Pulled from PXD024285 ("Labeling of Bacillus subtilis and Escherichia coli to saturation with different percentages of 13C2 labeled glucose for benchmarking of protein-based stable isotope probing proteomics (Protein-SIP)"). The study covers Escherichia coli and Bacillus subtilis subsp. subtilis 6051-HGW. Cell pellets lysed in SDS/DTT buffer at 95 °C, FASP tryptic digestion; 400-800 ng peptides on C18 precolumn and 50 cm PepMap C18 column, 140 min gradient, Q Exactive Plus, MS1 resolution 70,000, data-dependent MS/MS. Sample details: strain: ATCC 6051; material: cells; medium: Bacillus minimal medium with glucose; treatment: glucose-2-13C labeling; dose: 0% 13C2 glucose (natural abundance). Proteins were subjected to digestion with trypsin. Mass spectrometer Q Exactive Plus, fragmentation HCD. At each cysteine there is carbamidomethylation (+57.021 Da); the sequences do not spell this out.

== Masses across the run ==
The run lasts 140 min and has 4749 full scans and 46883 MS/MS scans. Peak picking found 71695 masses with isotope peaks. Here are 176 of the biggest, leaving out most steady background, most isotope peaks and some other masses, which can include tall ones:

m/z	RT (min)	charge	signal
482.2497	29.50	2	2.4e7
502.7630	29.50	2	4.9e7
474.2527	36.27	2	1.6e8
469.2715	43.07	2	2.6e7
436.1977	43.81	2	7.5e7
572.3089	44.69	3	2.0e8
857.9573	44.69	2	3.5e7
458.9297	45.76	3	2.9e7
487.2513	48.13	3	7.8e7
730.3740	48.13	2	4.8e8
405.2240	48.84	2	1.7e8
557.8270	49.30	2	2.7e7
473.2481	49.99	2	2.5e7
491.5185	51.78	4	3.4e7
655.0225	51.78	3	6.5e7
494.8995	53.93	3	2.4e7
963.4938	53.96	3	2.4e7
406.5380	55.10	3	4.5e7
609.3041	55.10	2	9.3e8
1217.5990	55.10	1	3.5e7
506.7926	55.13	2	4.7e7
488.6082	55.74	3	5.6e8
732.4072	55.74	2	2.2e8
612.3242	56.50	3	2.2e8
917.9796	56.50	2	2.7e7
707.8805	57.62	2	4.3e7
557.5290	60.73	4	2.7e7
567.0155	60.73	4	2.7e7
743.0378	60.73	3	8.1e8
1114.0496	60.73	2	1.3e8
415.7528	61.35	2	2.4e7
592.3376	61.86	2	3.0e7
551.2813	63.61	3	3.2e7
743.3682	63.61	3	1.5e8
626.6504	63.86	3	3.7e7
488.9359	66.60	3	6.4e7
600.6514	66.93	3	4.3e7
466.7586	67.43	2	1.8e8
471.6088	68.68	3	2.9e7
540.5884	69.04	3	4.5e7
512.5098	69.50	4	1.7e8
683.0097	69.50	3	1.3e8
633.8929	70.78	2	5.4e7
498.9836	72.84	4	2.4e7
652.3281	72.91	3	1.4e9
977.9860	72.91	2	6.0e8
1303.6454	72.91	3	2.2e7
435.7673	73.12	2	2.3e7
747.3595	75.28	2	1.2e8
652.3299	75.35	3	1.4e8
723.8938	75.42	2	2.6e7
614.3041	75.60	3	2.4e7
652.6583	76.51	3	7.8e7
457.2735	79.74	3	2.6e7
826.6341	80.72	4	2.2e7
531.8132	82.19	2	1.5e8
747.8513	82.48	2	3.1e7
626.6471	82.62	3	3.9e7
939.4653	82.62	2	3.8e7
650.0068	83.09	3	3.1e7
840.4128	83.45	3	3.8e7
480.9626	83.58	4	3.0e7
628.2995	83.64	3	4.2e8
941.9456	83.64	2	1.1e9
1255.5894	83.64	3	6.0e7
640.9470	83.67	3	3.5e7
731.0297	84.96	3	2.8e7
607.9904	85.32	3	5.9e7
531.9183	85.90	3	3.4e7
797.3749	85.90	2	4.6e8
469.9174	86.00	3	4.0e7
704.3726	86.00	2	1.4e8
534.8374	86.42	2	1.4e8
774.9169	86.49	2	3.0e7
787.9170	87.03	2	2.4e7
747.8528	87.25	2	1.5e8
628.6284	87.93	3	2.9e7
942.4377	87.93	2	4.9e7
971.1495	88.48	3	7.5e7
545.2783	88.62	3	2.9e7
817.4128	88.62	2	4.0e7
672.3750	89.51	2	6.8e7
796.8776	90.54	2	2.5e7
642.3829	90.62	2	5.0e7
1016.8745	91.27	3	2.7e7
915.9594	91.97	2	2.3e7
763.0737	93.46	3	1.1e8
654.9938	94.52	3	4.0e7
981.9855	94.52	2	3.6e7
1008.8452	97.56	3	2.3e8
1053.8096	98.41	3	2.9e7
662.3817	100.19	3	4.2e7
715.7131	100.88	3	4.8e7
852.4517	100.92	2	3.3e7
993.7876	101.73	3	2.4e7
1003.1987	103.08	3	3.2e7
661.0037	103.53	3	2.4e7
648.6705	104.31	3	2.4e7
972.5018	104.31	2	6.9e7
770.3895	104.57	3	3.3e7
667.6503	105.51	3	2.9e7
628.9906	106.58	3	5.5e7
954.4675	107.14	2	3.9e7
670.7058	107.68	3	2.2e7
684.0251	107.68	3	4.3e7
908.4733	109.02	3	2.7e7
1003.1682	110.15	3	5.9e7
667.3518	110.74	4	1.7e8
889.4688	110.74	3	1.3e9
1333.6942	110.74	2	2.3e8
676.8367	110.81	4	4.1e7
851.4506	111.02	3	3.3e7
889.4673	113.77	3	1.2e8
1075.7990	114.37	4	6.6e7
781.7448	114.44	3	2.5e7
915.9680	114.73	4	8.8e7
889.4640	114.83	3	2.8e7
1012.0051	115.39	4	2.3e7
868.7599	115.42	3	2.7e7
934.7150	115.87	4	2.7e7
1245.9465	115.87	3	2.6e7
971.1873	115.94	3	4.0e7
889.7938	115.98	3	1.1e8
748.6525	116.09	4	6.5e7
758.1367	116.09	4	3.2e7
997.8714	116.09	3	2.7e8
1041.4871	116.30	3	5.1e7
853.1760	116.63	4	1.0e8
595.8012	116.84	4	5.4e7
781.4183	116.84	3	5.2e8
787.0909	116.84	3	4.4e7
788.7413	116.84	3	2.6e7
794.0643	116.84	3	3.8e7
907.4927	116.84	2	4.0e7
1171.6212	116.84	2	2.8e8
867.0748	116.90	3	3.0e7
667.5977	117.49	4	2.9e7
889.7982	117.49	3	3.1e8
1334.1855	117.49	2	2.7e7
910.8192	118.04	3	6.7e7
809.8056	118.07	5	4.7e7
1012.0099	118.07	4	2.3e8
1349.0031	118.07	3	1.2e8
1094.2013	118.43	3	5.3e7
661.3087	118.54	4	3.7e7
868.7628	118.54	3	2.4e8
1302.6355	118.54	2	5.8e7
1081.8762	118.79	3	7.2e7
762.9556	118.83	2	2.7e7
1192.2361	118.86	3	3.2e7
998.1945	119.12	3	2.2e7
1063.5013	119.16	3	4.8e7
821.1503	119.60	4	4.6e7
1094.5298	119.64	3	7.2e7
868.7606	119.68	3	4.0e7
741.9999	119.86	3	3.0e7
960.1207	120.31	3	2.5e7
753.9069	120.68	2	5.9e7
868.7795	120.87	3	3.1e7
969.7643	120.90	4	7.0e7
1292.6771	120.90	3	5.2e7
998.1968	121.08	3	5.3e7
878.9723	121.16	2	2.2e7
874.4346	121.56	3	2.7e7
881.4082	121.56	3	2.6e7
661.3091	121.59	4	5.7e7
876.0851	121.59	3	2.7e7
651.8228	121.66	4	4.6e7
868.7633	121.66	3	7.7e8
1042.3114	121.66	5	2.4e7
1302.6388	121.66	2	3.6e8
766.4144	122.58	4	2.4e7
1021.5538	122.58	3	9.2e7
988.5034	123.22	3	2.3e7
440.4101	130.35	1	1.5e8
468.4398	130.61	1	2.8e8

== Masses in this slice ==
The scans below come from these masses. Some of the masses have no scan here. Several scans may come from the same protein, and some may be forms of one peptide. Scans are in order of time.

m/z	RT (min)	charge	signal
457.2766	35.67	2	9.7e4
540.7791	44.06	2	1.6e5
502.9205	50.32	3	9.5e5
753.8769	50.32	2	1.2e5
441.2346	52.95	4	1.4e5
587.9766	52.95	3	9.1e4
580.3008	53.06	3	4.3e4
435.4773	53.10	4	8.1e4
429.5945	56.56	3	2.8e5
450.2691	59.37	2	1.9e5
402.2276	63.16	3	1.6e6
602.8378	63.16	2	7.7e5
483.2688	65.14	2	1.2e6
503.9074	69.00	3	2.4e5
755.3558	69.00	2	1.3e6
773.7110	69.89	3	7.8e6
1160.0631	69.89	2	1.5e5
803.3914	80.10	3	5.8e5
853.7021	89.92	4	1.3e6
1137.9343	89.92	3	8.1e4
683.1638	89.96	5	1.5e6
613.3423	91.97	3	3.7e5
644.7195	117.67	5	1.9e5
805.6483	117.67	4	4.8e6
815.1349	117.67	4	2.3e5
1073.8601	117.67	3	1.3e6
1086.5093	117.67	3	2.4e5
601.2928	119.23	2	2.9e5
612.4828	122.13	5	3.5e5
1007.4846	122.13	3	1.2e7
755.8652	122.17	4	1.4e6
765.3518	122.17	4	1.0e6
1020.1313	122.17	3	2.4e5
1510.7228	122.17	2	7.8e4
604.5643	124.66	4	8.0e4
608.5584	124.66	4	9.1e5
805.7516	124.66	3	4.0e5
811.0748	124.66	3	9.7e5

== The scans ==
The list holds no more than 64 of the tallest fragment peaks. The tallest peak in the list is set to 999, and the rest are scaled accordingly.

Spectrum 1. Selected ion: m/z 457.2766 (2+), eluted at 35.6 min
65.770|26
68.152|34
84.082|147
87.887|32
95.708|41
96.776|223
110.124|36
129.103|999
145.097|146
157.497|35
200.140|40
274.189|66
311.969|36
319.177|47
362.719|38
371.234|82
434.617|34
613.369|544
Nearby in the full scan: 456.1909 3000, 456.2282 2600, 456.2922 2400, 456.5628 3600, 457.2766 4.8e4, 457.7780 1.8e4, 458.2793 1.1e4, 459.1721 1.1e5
Best match: KATVEPLR (0.90)
Source protein: Ribonucleoside-diphosphate reductase subunit beta (B4122_0343, A0AAP1EAT5)
Peak assignments: 84.082 = K-17 immonium, 200.140 = b2, 613.369 = y5

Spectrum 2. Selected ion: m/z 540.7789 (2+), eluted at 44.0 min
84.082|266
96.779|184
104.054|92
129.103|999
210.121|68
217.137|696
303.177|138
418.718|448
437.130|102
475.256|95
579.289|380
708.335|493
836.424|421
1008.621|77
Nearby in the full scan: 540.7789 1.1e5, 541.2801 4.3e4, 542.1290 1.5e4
Best match: MLKEFEQR (0.99)
Source protein: Trigger factor (tig, P80698)
Peak assignments: 84.082 = K-17 immonium, 104.054 = M immonium, 217.137 = a2, 303.177 = y2, 418.718 = y6(2+), 475.256 = y7(2+), 579.289 = y4, 708.335 = y5, 836.424 = y6

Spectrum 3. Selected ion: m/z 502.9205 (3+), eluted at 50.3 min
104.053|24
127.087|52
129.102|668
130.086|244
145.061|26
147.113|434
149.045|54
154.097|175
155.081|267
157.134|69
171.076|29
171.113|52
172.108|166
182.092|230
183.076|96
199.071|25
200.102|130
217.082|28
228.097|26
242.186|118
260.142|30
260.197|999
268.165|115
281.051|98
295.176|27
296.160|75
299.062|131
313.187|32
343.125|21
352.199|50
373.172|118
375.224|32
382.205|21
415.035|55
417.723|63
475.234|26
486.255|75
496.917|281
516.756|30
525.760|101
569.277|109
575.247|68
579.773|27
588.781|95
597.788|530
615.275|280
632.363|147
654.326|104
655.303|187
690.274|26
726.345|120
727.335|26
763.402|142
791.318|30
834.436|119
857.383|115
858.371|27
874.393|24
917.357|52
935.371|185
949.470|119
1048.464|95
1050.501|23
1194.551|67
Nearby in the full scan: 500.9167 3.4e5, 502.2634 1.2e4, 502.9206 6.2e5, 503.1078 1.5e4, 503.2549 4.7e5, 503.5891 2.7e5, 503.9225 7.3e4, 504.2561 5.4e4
Best match: QAIGSTDAMKEDLK (0.99)
Source protein: Trigger factor (tig, P80698)
Peak assignments: 104.053 = M immonium, 129.102 = y1-18, 130.086 = y1-17, 145.061 = internal GS, 147.113 = y1, 171.113 = internal IG, 172.108 = a2, 182.092 = b2-18, 183.076 = b2-17, 199.071 = internal TD-18, 200.102 = b2, 217.082 = internal TD, 242.186 = y2-18, 260.142 = internal MK, 260.197 = y2, 295.176 = b3-18, 296.160 = b3-17, 313.187 = b3, 352.199 = b4-18, 373.172 = internal KED, 375.224 = y3, 382.205 = y6(2+), 417.723 = y7(2+), 475.234 = y8(2+), 486.255 = y4-18, 496.917 = precursor-18(3+), 516.756 = y9-18(2+), 525.760 = y9(2+), 569.277 = y10(2+), 588.781 = y11-18(2+), 597.788 = y11(2+), 615.275 = b12-18(2+), 632.363 = y5, 654.326 = y12(2+), 655.303 = b7-18, 726.345 = b8-18, 763.402 = y6, 834.436 = y7, 857.383 = b9-18, 858.371 = b9-17, 949.470 = y8

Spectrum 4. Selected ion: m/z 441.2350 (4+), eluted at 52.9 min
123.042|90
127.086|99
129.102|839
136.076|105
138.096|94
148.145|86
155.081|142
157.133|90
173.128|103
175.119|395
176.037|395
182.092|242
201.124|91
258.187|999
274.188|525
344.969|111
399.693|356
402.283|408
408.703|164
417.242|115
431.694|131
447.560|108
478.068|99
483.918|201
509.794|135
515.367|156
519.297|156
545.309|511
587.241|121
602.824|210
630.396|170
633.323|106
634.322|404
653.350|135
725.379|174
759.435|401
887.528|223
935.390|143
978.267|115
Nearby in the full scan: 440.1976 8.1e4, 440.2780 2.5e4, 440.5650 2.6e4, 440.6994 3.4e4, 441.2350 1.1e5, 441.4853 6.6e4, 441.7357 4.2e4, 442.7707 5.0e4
Compared with scan 3, this peptide measures about 255.17 Da heavier. Shifted by that mass, divided by the ion's charge: that scan's y1 to 402.283 (y3 here), y2 to 515.367 (y4 here), y3 to 630.396 (y5 here), y5 to 887.528 (y7 here), y6(2+) to 509.794 (y8(2+) here).
Best match: QAIGSTDAMKEDLKVR (0.99)
Source protein: Trigger factor (tig, P80698)
Peak assignments: 175.119 = y1, 182.092 = b2-18, 258.187 = y4(2+), 274.188 = y2, 402.283 = y3, 483.918 = y13(3+), 509.794 = y8(2+), 515.367 = y4, 545.309 = y9(2+), 602.824 = y10(2+), 630.396 = y5, 653.350 = y11(2+), 725.379 = y13(2+), 759.435 = y6, 887.528 = y7

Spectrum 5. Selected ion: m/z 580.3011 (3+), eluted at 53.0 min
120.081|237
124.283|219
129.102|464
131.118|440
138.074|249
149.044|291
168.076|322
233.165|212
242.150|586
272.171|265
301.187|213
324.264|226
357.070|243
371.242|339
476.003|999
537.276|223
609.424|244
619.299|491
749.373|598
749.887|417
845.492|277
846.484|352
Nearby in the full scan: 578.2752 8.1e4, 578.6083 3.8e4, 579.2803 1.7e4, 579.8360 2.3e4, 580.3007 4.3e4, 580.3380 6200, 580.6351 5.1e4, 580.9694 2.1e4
Best match: LQFIGDENADHKVPR (0.90)
Source protein: Putative esterase YitV (yitV, P70948)
Peak assignments: 120.081 = F immonium, 242.150 = b2, 272.171 = y2, 371.242 = y3, 619.299 = y11(2+), 749.373 = y13(2+)

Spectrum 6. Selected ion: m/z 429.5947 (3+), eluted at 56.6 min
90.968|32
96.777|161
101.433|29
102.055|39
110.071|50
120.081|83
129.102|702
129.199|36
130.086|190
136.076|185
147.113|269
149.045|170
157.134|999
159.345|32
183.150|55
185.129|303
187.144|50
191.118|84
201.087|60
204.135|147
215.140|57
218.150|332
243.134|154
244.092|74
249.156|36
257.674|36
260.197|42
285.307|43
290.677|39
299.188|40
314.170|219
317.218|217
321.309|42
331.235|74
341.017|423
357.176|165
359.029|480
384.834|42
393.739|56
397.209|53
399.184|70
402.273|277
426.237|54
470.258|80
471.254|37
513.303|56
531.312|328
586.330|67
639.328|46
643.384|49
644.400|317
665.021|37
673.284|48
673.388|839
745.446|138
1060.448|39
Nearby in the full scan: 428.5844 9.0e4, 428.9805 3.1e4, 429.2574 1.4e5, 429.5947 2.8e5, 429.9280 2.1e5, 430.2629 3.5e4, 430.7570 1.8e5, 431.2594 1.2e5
Best match: VKSNLTLEAIAK (0.99)
Source protein: Trigger factor (tig, P80698)
Peak assignments: 102.055 = E immonium, 129.102 = y1-18, 130.086 = y1-17, 147.113 = y1, 218.150 = y2, 314.170 = internal LEA, 331.235 = y3, 402.273 = y4, 470.258 = b9-17(2+), 513.303 = y5-18, 531.312 = y5, 643.384 = b6, 644.400 = y6, 745.446 = y7

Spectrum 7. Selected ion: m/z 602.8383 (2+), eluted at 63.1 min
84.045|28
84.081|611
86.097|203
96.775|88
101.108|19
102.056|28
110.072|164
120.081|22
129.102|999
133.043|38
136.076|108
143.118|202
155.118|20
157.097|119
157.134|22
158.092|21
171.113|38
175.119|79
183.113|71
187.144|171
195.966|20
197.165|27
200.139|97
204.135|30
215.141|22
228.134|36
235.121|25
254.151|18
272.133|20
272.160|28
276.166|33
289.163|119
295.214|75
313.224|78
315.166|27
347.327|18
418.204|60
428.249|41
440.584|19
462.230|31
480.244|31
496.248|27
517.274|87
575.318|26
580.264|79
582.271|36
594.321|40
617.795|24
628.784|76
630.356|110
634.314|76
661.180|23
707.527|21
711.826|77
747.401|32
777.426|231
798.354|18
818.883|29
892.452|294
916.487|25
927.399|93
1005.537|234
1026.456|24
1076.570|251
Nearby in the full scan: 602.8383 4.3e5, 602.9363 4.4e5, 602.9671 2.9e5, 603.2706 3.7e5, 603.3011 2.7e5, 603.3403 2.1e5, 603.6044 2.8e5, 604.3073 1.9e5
Best match: KAIDFLVENR (0.99)
Source protein: Trigger factor (tig, P80698)
Peak assignments: 84.045 = E-18 immonium, 84.081 = K-17 immonium, 86.097 = L/I immonium, 101.108 = a1, 102.056 = E immonium, 120.081 = F immonium, 158.092 = y1-17, 175.119 = y1, 183.113 = b2-17, 200.139 = b2, 272.133 = y2-17, 289.163 = y2, 295.214 = b3-18, 313.224 = b3, 418.204 = y3, 428.249 = b4, 517.274 = y4, 575.318 = b5, 594.321 = precursor-17(2+), 630.356 = y5, 777.426 = y6, 892.452 = y7, 1005.537 = y8, 1076.570 = y9

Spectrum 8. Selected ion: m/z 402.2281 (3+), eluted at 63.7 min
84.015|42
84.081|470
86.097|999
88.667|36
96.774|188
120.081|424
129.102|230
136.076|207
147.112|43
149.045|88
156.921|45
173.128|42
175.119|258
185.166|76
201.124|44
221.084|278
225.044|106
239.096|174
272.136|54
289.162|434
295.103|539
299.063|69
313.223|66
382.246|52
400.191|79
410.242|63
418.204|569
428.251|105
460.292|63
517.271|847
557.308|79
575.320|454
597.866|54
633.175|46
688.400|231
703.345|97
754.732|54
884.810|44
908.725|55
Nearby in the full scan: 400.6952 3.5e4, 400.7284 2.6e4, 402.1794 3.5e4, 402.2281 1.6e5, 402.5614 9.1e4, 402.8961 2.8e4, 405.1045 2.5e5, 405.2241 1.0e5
Same neutral mass as scan 7, in a different charge state. The peaks in common include that scan's b3, b4, b5, y1, y2, y3 and y4.
Best match: KAIDFLVENR (0.99)
Source protein: Trigger factor (tig, P80698)
Peak assignments: 84.081 = K-17 immonium, 86.097 = L/I immonium, 120.081 = F immonium, 175.119 = y1, 272.136 = y2-17, 289.162 = y2, 313.223 = b3, 400.191 = y3-18, 410.242 = b4-18, 418.204 = y3, 428.251 = b4, 517.271 = y4, 557.308 = b5-18, 575.320 = b5, 688.400 = b6

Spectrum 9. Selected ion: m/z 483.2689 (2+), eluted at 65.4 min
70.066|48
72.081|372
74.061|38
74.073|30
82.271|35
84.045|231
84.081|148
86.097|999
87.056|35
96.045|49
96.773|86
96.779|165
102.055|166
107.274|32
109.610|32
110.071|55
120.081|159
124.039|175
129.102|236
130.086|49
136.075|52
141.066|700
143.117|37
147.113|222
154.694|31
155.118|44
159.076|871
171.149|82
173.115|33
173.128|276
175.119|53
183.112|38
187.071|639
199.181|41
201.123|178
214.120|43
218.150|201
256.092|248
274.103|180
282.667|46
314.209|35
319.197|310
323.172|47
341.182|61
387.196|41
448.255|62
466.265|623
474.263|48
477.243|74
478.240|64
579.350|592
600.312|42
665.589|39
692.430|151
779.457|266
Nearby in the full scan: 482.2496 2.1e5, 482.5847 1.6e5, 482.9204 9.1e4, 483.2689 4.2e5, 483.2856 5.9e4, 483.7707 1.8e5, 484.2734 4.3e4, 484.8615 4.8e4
Best match: GESLIFTAK (0.98)
Source protein: Trigger factor (tig, P80698)
Peak assignments: 74.061 = T immonium, 84.045 = E-18 immonium, 84.081 = K-17 immonium, 86.097 = L/I immonium, 102.055 = E immonium, 120.081 = F immonium, 129.102 = y1-18, 130.086 = y1-17, 147.113 = y1, 159.076 = a2, 187.071 = b2, 201.123 = y2-17, 218.150 = y2, 256.092 = b3-18, 274.103 = b3, 314.209 = internal SLI, 319.197 = y3, 448.255 = y4-18, 466.265 = y4, 474.263 = precursor-18(2+), 579.350 = y5, 692.430 = y6

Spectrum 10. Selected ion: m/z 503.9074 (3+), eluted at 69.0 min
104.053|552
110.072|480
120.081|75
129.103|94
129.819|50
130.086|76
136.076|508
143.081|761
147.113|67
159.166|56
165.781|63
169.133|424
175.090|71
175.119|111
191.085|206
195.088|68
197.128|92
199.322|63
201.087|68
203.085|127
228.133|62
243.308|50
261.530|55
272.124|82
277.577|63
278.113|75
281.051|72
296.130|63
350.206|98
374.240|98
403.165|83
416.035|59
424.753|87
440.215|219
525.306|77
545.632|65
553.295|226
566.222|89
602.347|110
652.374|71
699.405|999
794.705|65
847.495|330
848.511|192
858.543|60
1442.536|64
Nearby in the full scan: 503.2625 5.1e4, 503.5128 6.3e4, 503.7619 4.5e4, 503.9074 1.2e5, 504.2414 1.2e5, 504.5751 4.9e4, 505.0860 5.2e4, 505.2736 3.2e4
Best match: MAEAYNMPVENIK (0.99)
Source protein: Trigger factor (tig, P80698)
Peak assignments: 104.053 = M immonium, 129.103 = y1-18, 130.086 = y1-17, 136.076 = Y immonium, 147.113 = y1, 175.090 = a2, 203.085 = b2, 272.124 = internal AEA, 350.206 = y6(2+), 374.240 = y3, 403.165 = b4, 440.215 = internal PVEN, 553.295 = internal PVENI, 566.222 = b5, 602.347 = y5, 699.405 = y6

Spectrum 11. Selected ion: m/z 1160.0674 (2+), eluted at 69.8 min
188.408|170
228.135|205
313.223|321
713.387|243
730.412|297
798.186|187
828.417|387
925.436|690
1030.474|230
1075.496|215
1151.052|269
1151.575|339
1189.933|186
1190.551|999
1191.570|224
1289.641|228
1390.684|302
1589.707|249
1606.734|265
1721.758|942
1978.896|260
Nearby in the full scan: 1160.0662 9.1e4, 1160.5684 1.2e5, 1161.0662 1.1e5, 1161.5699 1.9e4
Best match: GLGIEKDDTTVTDEDVQNELK (0.99)
Source protein: Trigger factor (tig, P80698)
Peak assignments: 228.135 = b3, 713.387 = b7, 730.412 = y6, 828.417 = b8, 925.436 = y16(2+), 1030.474 = b19(2+), 1151.052 = precursor-18(2+), 1190.551 = y10, 1289.641 = y11, 1390.684 = y12, 1589.707 = b15, 1606.734 = y14, 1721.758 = y15, 1978.896 = y17

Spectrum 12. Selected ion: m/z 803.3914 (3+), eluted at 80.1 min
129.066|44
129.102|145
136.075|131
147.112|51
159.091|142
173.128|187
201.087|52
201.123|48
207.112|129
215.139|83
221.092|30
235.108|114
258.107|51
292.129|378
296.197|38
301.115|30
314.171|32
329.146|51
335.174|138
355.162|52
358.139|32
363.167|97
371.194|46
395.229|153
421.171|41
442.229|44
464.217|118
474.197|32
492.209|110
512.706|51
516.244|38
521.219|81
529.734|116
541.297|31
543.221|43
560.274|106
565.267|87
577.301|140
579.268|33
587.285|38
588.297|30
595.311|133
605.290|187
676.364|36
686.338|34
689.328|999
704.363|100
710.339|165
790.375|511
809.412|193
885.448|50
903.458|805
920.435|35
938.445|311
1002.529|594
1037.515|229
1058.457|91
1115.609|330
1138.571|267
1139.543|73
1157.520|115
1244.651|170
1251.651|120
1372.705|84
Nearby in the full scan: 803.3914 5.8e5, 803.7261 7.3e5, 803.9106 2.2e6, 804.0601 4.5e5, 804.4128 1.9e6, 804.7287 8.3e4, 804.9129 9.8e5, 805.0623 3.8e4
Best match: WEKQEGNEGVLTVEVDAETFK (0.99)
Source protein: Trigger factor (tig, P80698)
Peak assignments: 129.102 = y1-18, 147.112 = y1, 159.091 = W immonium, 301.115 = internal EGN, 358.139 = internal GNEG, 395.229 = y3, 492.209 = b8-18(2+), 521.219 = b9-17(2+), 529.734 = b9(2+), 577.301 = y5-18, 579.268 = b10(2+), 595.311 = y5, 686.338 = b12(2+), 704.363 = y13(2+), 710.339 = y6, 809.412 = y7, 920.435 = y8-18, 938.445 = y8, 1037.515 = y9, 1058.457 = b9, 1138.571 = y10, 1157.520 = b10, 1251.651 = y11
Probably mixed in: AYGAELVLTPGAEGMK (2+), giving 235.108 = b2, 292.129 = b3, 335.174 = y3, 363.167 = b4, 464.217 = y4, 605.290 = b6, 689.328 = y7, 790.375 = y8, 903.458 = y9, 1002.529 = y10

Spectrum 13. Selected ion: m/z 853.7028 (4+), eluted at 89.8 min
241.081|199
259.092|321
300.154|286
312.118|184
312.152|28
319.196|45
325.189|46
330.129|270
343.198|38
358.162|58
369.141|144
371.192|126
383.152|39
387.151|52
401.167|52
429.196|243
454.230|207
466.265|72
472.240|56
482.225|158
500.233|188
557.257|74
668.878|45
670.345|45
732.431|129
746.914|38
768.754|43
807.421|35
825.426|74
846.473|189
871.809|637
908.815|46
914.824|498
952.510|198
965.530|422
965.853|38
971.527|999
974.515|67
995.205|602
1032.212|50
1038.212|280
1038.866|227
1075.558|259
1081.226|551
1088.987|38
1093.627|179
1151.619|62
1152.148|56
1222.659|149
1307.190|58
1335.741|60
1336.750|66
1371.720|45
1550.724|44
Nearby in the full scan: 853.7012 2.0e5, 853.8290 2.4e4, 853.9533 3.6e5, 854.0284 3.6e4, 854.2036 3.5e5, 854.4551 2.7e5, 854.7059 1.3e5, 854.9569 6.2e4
Best match: AVEEAGIEPVDRPEIDVEKIEKGESLIFTAK (0.99)
Source protein: Trigger factor (tig, P80698)
Peak assignments: 241.081 = internal EE-18, 259.092 = internal EE, 300.154 = b3, 312.118 = internal EEA-18, 312.152 = internal PVD, 319.196 = y3, 330.129 = internal EEA, 358.162 = internal VEE, 371.192 = internal EAGI, 387.151 = internal EEAG, 429.196 = b4, 466.265 = y4, 472.240 = a5, 482.225 = b5-18, 500.233 = b5, 557.257 = b6, 670.345 = b7, 732.431 = y13(2+), 846.473 = y15(2+), 871.809 = y23(3+), 914.824 = y24(3+), 952.510 = y25(3+), 965.530 = y9, 971.527 = y26(3+), 995.205 = y27(3+), 1038.212 = y28(3+), 1081.226 = y29(3+), 1093.627 = y10, 1151.619 = y20(2+), 1222.659 = y11, 1307.190 = y23(2+), 1335.741 = y12, 1336.750 = y12 13C, 1371.720 = y24(2+)

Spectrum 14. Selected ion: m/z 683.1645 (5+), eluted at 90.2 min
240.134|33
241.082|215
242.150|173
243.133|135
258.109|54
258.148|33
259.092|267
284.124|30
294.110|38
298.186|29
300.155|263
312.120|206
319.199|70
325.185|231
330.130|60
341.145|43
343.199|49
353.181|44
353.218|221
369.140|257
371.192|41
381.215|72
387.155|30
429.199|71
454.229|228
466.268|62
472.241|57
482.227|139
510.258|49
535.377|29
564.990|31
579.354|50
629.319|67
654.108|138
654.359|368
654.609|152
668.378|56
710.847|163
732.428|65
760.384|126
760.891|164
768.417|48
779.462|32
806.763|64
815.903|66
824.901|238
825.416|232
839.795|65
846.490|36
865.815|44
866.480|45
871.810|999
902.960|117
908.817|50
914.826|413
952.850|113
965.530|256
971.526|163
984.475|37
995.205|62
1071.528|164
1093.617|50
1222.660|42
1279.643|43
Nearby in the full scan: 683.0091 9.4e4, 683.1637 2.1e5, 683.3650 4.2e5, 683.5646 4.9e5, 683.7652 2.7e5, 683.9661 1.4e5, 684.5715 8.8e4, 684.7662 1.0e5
The same neutral mass as scan 13, in a different charge state and at about the same time. Recurring here: that scan's y10, y11, y13(2+), y15(2+), y23(3+), y24(3+), y26(3+) and y27(3+).
Best match: AVEEAGIEPVDRPEIDVEKIEKGESLIFTAK (0.99)
Source protein: Trigger factor (tig, P80698)
Peak assignments: 242.150 = internal AGI, 258.109 = internal EAG, 300.155 = b3, 312.120 = internal EEA-18, 319.199 = y3, 330.130 = internal EEA, 371.192 = internal EAGI, 429.199 = b4, 466.268 = y4, 472.241 = internal DVEK, 482.227 = b5-18, 579.354 = y5, 668.378 = y12(2+), 732.428 = y13(2+), 779.462 = y7, 846.490 = y15(2+), 871.810 = y23(3+), 914.826 = y24(3+), 965.530 = y9, 971.526 = y26(3+), 995.205 = y27(3+), 1093.617 = y10, 1222.660 = y11

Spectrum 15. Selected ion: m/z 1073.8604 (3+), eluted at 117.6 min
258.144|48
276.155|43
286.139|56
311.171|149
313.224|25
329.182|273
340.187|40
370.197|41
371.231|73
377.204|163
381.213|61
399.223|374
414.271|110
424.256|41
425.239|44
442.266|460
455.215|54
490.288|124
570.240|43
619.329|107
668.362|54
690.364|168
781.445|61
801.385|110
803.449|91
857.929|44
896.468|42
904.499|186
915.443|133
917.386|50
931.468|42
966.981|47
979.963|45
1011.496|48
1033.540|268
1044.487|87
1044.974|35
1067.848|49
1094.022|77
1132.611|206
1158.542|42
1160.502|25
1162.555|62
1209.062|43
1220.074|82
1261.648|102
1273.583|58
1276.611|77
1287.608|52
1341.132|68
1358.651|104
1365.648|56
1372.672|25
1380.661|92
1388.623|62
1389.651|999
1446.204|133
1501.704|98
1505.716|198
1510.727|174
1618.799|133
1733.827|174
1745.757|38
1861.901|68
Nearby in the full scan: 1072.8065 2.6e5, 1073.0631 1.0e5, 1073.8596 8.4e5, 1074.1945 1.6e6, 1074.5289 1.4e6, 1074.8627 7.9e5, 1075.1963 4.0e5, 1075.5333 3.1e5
Best match: AKELPELDDEFAKDIDEEVETLAELTEK (0.99)
Source protein: Trigger factor (tig, P80698)
Peak assignments: 258.144 = y2-18, 276.155 = y2, 311.171 = b3-18, 329.182 = b3, 340.187 = internal ELP, 371.231 = internal KEL, 377.204 = y3, 414.271 = a4, 424.256 = b4-18, 425.239 = b4-17, 442.266 = b4, 455.215 = internal PELD, 490.288 = y4, 570.240 = internal PELDD, 619.329 = y5, 668.362 = b6, 690.364 = y6, 781.445 = b7, 801.385 = b14(2+), 803.449 = y7, 857.929 = b15(2+), 896.468 = b8, 904.499 = y8, 915.443 = b16(2+), 931.468 = y16(2+), 966.981 = y17(2+), 979.963 = b17(2+), 1011.496 = b9, 1033.540 = y9, 1044.487 = b18(2+), 1067.848 = precursor-18(3+), 1094.022 = b19(2+), 1132.611 = y10, 1158.542 = b20(2+), 1162.555 = y20(2+), 1209.062 = b21(2+), 1220.074 = y21(2+), 1261.648 = y11, 1276.611 = y22(2+), 1287.608 = b11, 1341.132 = y23(2+), 1358.651 = b12, 1365.648 = b24(2+), 1372.672 = y12-18, 1380.661 = y24-18(2+), 1389.651 = y24(2+), 1446.204 = y25(2+), 1501.704 = y26-18(2+), 1505.716 = y13, 1510.727 = y26(2+), 1618.799 = y14, 1733.827 = y15

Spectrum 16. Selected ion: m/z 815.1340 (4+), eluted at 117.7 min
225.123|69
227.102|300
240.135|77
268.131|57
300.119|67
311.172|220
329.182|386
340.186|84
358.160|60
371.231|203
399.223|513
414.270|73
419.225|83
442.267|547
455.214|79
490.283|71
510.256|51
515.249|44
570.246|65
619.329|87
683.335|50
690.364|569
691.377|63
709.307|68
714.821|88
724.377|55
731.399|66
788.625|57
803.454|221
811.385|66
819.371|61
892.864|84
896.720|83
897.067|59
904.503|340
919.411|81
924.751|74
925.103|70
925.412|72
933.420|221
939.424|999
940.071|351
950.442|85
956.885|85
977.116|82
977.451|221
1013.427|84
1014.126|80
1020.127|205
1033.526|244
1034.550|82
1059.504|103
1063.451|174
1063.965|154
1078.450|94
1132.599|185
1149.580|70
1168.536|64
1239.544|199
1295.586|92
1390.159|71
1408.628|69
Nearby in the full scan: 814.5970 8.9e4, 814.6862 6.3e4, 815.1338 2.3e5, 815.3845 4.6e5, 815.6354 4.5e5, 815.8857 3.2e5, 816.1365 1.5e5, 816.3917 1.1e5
Against scan 15, the neutral mass is about 37.95 Da heavier. Recurring here: scan 15's b4, y4, y5, y6, y7, y8, y9 and y10. Shifted by that mass, divided by the ion's charge: that scan's b18(2+) to 1063.451, y16(2+) to 950.442, y22(2+) to 1295.586, y24(2+) to 1408.628.
Best match: AKELPELDDEFAKDIDEEVETLAELTEK and a calcium ion in place of two protons (+37.947 Da), position not fixed by the fragments (0.90)
Source protein: Trigger factor (tig, P80698)
Peak assignments: 227.102 = internal PE, 311.172 = b3-18, 329.182 = b3, 340.186 = internal ELP, 358.160 = internal ELD, 371.231 = internal KEL, 414.270 = a4, 442.267 = b4, 455.214 = internal PELD, 490.283 = y4, 619.329 = y5, 690.364 = y6, 709.307 = b18(3+), 714.821 = y12(2+), 803.454 = y7, 904.503 = y8, 939.424 = y24(3+), 950.442 = y16(2+), 977.116 = y25(3+), 977.451 = y17-17(2+), 1020.127 = y26(3+), 1033.526 = y9, 1059.504 = y18(2+), 1063.451 = b18(2+), 1132.599 = y10, 1295.586 = y22(2+), 1408.628 = y24(2+)

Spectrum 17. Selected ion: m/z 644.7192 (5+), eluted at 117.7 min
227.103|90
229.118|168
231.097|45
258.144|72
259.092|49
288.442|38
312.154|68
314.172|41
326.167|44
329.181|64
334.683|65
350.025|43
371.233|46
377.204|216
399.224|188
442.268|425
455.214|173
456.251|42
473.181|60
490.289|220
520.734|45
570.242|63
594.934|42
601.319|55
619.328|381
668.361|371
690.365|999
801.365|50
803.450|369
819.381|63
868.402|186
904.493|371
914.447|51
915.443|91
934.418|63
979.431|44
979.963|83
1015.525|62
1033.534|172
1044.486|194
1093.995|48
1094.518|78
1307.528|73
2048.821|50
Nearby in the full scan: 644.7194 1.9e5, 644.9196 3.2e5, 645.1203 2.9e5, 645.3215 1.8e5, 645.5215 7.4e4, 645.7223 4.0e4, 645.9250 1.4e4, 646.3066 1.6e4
The same neutral mass as scan 15, at another charge and at about the same time. Recurring here: that scan's b18(2+), y3, y4, y5, y6, y7, y8 and y9.
Best match: AKELPELDDEFAKDIDEEVETLAELTEK (0.90)
Source protein: Trigger factor (tig, P80698)
Peak assignments: 227.103 = internal PE, 229.118 = internal LD, 231.097 = internal ET, 258.144 = y2-18, 259.092 = internal EE, 312.154 = b3-17, 314.172 = internal LAE, 326.167 = b6-17(2+), 329.181 = b3, 334.683 = b6(2+), 377.204 = y3, 442.268 = b4, 455.214 = internal PELD, 490.289 = y4, 570.242 = internal PELDD, 601.319 = y5-18, 619.328 = y5, 668.361 = b6, 690.365 = y6, 803.450 = y7, 904.493 = y8, 915.443 = b16(2+), 979.963 = b17(2+), 1015.525 = y9-18, 1033.534 = y9, 1044.486 = b18(2+)

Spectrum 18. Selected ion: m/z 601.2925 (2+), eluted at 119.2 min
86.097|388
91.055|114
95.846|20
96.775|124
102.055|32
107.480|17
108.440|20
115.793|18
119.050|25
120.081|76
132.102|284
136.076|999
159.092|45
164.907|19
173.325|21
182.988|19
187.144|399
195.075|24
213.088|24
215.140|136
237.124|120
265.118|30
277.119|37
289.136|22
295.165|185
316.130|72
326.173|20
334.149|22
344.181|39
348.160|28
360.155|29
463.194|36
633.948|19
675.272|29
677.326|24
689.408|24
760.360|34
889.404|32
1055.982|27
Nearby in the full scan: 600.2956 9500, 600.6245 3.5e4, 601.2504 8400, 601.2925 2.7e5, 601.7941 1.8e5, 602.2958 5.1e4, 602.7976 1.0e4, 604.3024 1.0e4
Best match: TIEWFETYL (0.99)
Source protein: Putative esterase YitV (yitV, P70948)
Peak assignments: 86.097 = L/I immonium, 102.055 = E immonium, 120.081 = F immonium, 132.102 = y1, 136.076 = Y immonium, 159.092 = W immonium, 187.144 = a2, 215.140 = b2, 237.124 = internal TY-28, 265.118 = internal TY, 277.119 = internal FE, 295.165 = y2, 316.130 = internal EW, 326.173 = b3-18, 344.181 = b3, 463.194 = internal EWF, 677.326 = b5, 889.404 = b7-18

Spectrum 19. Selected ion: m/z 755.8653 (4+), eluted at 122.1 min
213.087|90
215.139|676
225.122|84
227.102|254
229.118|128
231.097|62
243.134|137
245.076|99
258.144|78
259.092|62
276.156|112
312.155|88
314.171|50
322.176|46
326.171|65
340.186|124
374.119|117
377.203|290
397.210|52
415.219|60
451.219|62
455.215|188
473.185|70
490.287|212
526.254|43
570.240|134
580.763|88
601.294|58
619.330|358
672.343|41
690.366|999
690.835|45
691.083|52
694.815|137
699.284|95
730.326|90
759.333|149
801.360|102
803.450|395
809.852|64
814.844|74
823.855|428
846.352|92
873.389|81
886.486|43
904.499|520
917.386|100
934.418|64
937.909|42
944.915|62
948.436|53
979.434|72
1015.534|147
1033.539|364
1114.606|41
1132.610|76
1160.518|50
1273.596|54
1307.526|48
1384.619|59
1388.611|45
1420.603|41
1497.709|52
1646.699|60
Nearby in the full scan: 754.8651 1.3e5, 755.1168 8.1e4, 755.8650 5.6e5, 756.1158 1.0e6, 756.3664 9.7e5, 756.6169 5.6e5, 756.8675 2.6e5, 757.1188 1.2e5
Relative to scan 15, the neutral mass is about 199.13 Da lighter. The peaks in common include scan 15's y3, y4, y5, y6, y7, y8, y9 and y10. Moved by the same mass, divided by the ion's charge: scan 15's b4 to 243.134 (b2 here), b18(2+) to 944.915 (b16(2+) here).
Best match: ELPELDDEFAKDIDEEVETLAELTEK (0.90)
Source protein: Trigger factor (tig, P80698)
Peak assignments: 213.087 = internal ET-18, 215.139 = a2, 225.122 = b2-18, 227.102 = internal PE, 229.118 = internal LD, 231.097 = internal ET, 243.134 = b2, 245.076 = internal DE, 258.144 = y2-18, 259.092 = internal EE, 276.156 = y2, 314.171 = internal LAE, 322.176 = b3-18, 340.186 = b3, 374.119 = internal DEE, 377.203 = y3, 415.219 = internal ETLA, 451.219 = b4-18, 455.215 = internal PELD, 473.185 = internal ELDD, 490.287 = y4, 570.240 = internal PELDD, 619.330 = y5, 690.366 = y6, 699.284 = internal PELDDE, 803.450 = y7, 886.486 = y8-18, 904.499 = y8, 944.915 = b16(2+), 1015.534 = y9-18, 1033.539 = y9, 1114.606 = y10-18, 1132.610 = y10, 1384.619 = b12-18, 1497.709 = b13-18

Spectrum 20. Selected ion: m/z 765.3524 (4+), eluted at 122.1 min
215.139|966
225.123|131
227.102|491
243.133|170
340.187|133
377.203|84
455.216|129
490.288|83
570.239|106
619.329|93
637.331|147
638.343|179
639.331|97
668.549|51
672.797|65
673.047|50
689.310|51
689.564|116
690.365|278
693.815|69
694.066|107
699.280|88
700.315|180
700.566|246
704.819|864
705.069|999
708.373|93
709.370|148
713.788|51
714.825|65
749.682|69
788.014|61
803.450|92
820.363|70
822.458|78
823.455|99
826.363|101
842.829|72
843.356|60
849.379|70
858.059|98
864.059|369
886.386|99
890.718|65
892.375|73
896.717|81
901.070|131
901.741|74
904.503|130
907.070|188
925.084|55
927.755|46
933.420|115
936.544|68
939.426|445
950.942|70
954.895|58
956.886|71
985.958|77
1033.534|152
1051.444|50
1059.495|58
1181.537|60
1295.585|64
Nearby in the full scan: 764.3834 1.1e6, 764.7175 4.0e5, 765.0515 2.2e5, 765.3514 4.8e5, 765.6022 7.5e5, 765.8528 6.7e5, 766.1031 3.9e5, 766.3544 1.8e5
Compared with scan 19, this peptide measures about 37.95 Da heavier. Shared peaks include scan 19's b3, y3, y4, y5, y6, y7, y8 and y9.
Best match: ELPELDDEFAKDIDEEVETLAELTEK with a potassium ion in place of a proton (+37.956 Da); the site is not settled (0.90)
Source protein: Trigger factor (tig, P80698)
Peak assignments: 215.139 = a2, 225.123 = b2-18, 227.102 = internal PE, 243.133 = b2, 340.187 = b3, 377.203 = y3, 490.288 = y4, 570.239 = internal PELDD, 619.329 = y5, 690.365 = y6, 699.280 = internal PELDDE, 704.819 = y24(4+), 705.069 = y24(4+) 13C, 714.825 = y12(2+), 749.682 = y19(3+), 788.014 = y20(3+), 803.450 = y7, 820.363 = y14-17(2+), 826.363 = y21(3+), 864.059 = y22(3+), 886.386 = y15(2+), 904.503 = y8, 907.070 = y23(3+), 939.426 = y24(3+), 954.895 = b16-18(2+), 985.958 = y17(2+), 1033.534 = y9, 1059.495 = y18(2+), 1181.537 = y20(2+), 1295.585 = y22(2+)

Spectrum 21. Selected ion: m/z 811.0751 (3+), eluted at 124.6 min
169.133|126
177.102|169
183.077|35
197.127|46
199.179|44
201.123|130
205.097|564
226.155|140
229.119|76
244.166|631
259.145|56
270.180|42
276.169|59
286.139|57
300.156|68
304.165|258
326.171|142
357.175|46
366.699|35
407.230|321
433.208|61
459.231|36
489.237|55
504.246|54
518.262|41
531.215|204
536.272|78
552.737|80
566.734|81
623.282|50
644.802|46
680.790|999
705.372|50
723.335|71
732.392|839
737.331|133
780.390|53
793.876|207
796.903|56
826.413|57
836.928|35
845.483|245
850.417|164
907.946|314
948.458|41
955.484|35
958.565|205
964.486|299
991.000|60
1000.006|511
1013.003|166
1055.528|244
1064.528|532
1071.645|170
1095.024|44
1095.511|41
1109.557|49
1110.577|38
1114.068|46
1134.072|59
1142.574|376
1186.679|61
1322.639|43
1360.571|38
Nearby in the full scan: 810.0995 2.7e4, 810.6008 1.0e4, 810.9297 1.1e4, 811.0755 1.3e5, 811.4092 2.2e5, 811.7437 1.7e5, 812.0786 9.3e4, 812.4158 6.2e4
Best match: FGVEALYQDALDILLPVEYPK with a calcium ion in place of two protons (+37.947 Da) (unlocalised) (0.90)
Source protein: Trigger factor (tig, P80698)
Peak assignments: 169.133 = internal PV-28, 177.102 = a2, 197.127 = internal PV, 201.123 = internal VE-28, 205.097 = b2, 226.155 = y2-18, 229.119 = internal VE, 244.166 = y2, 276.169 = a3, 286.139 = internal GVE, 300.156 = internal VEA, 304.165 = b3, 326.171 = internal PVE, 357.175 = internal GVEA, 366.699 = y6(2+), 407.230 = y3, 433.208 = b4, 489.237 = internal PVEY, 504.246 = b5, 518.262 = y4-18, 536.272 = y4, 732.392 = y6, 780.390 = b7, 826.413 = y14(2+), 845.483 = y7, 907.946 = y15(2+), 955.484 = y16-18(2+), 958.565 = y8, 964.486 = y16(2+), 991.000 = y17-18(2+), 1000.006 = y17(2+), 1055.528 = y18-18(2+), 1064.528 = y18(2+), 1071.645 = y9, 1114.068 = y19(2+), 1134.072 = y20-17(2+), 1142.574 = y20(2+), 1186.679 = y10, 1360.571 = b12

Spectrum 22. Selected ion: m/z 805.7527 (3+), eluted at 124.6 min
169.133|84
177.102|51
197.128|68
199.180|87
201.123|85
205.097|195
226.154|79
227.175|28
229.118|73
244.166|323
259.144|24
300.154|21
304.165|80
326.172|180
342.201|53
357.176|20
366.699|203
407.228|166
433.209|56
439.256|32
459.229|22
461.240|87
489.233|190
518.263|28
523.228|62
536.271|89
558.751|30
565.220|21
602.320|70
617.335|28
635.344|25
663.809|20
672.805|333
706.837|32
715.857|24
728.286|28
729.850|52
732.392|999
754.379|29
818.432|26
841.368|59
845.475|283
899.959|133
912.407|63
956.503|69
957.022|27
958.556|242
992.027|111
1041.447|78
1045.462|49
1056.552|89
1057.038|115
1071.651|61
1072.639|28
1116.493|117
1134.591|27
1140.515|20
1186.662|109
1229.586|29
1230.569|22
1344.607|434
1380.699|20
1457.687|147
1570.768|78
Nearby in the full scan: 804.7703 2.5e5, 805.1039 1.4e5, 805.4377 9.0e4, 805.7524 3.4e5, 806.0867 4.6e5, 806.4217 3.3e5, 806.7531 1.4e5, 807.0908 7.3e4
Compared with scan 21, the neutral mass is about 15.97 Da lighter. The peaks in common include scan 21's y3, y4, y6, y6(2+), y7, y8, y9 and y10. Moved by the same mass, divided by the ion's charge: that scan's b12 to 1344.607, y14(2+) to 818.432, y15(2+) to 899.959, y16(2+) to 956.503, y17(2+) to 992.027.
Best match: FGVEALYQDALDILLPVEYPK plus a sodium ion in place of a proton (+21.982 Da), site not determined (0.90)
Source protein: Trigger factor (tig, P80698)
Peak assignments: 169.133 = internal PV-28, 177.102 = a2, 197.128 = internal PV, 199.180 = internal IL-28, 201.123 = internal VE-28, 205.097 = b2, 226.154 = y2-18, 227.175 = internal IL, 229.118 = internal VE, 244.166 = y2, 300.154 = internal VEA, 304.165 = b3, 326.172 = internal PVE, 342.201 = internal LDI, 357.176 = internal GVEA, 366.699 = y6(2+), 407.228 = y3, 433.209 = b4, 439.256 = internal LPVE, 489.233 = internal PVEY, 518.263 = y4-18, 536.271 = y4, 617.335 = b6, 635.344 = y5, 732.392 = y6, 818.432 = y14(2+), 845.475 = y7, 899.959 = y15(2+), 956.503 = y16(2+), 958.556 = y8, 992.027 = y17(2+), 1045.462 = b9, 1056.552 = y18(2+), 1071.651 = y9, 1116.493 = b10, 1134.591 = y20(2+), 1186.662 = y10, 1229.586 = b11, 1344.607 = b12, 1457.687 = b13, 1570.768 = b14

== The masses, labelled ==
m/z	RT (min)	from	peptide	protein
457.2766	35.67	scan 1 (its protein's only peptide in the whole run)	KATVEPLR	Ribonucleoside-diphosphate reductase subunit beta (A0AAP1EAT5) (rests on one peptide)
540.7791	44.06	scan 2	MLKEFEQR	tig
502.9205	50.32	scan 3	QAIGSTDAMKEDLK	tig
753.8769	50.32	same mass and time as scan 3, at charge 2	QAIGSTDAMKEDLK	tig
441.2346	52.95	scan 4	QAIGSTDAMKEDLKVR	tig
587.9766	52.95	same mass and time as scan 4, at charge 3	QAIGSTDAMKEDLKVR	tig
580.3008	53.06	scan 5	LQFIGDENADHKVPR	yitV
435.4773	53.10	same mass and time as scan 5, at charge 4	LQFIGDENADHKVPR	yitV
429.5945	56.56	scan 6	VKSNLTLEAIAK	tig
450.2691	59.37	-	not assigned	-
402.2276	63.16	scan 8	KAIDFLVENR	tig
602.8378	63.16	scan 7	KAIDFLVENR	tig
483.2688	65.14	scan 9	GESLIFTAK	tig
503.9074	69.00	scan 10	MAEAYNMPVENIK	tig
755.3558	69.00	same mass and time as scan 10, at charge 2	MAEAYNMPVENIK	tig
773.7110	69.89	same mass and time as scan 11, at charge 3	GLGIEKDDTTVTDEDVQNELK	tig
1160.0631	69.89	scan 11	GLGIEKDDTTVTDEDVQNELK	tig
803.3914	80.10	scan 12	WEKQEGNEGVLTVEVDAETFK	tig
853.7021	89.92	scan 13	AVEEAGIEPVDRPEIDVEKIEKGESLIFTAK	tig
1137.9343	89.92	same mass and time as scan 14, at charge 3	AVEEAGIEPVDRPEIDVEKIEKGESLIFTAK	tig
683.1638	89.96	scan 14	AVEEAGIEPVDRPEIDVEKIEKGESLIFTAK	tig
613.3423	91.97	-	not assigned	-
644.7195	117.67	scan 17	AKELPELDDEFAKDIDEEVETLAELTEK	tig
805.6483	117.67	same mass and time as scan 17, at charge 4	AKELPELDDEFAKDIDEEVETLAELTEK	tig
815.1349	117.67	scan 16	AKELPELDDEFAKDIDEEVETLAELTEK, carrying a calcium ion in place of two protons (+37.947 Da) at an undetermined site	tig
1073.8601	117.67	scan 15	AKELPELDDEFAKDIDEEVETLAELTEK	tig
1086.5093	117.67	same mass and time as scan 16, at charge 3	AKELPELDDEFAKDIDEEVETLAELTEK and a calcium ion in place of two protons (+37.947 Da), position not fixed by the fragments	tig
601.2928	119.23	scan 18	TIEWFETYL	yitV
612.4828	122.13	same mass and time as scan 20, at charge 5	ELPELDDEFAKDIDEEVETLAELTEK, carrying a potassium ion in place of a proton (+37.956 Da) at an undetermined site	tig
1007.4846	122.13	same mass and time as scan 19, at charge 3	ELPELDDEFAKDIDEEVETLAELTEK	tig
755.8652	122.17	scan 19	ELPELDDEFAKDIDEEVETLAELTEK	tig
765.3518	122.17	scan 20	ELPELDDEFAKDIDEEVETLAELTEK and a potassium ion in place of a proton (+37.956 Da), position not fixed by the fragments	tig
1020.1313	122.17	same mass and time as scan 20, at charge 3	ELPELDDEFAKDIDEEVETLAELTEK, carrying a potassium ion in place of a proton (+37.956 Da) at an undetermined site	tig
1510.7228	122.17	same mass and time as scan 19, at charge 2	ELPELDDEFAKDIDEEVETLAELTEK	tig
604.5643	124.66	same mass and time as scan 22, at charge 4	FGVEALYQDALDILLPVEYPK + a sodium ion in place of a proton (+21.982 Da) (site open)	tig
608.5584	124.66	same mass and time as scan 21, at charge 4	FGVEALYQDALDILLPVEYPK with a calcium ion in place of two protons (+37.947 Da) (unlocalised)	tig
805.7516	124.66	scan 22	FGVEALYQDALDILLPVEYPK and a sodium ion in place of a proton (+21.982 Da), position not fixed by the fragments	tig
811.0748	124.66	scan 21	FGVEALYQDALDILLPVEYPK plus a calcium ion in place of two protons (+37.947 Da), site not determined	tig

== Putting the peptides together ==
- Scans 2, 3, 4, 6, 7, 8, 9, 10, 11, 12, 13, 14, 15, 16, 17, 19, 20, 21 and 22: 13 peptides of Trigger factor (tig, P80698). These scans cover residues 5-25, 58-109, 123-143, 244-271, 316-323, 357-368 and 386-424 of its 424 residues.
- Scans 5 and 18: 2 peptides of Putative esterase YitV (yitV, P70948). These scans cover residues 227-241 and 247-255 of its 255 residues.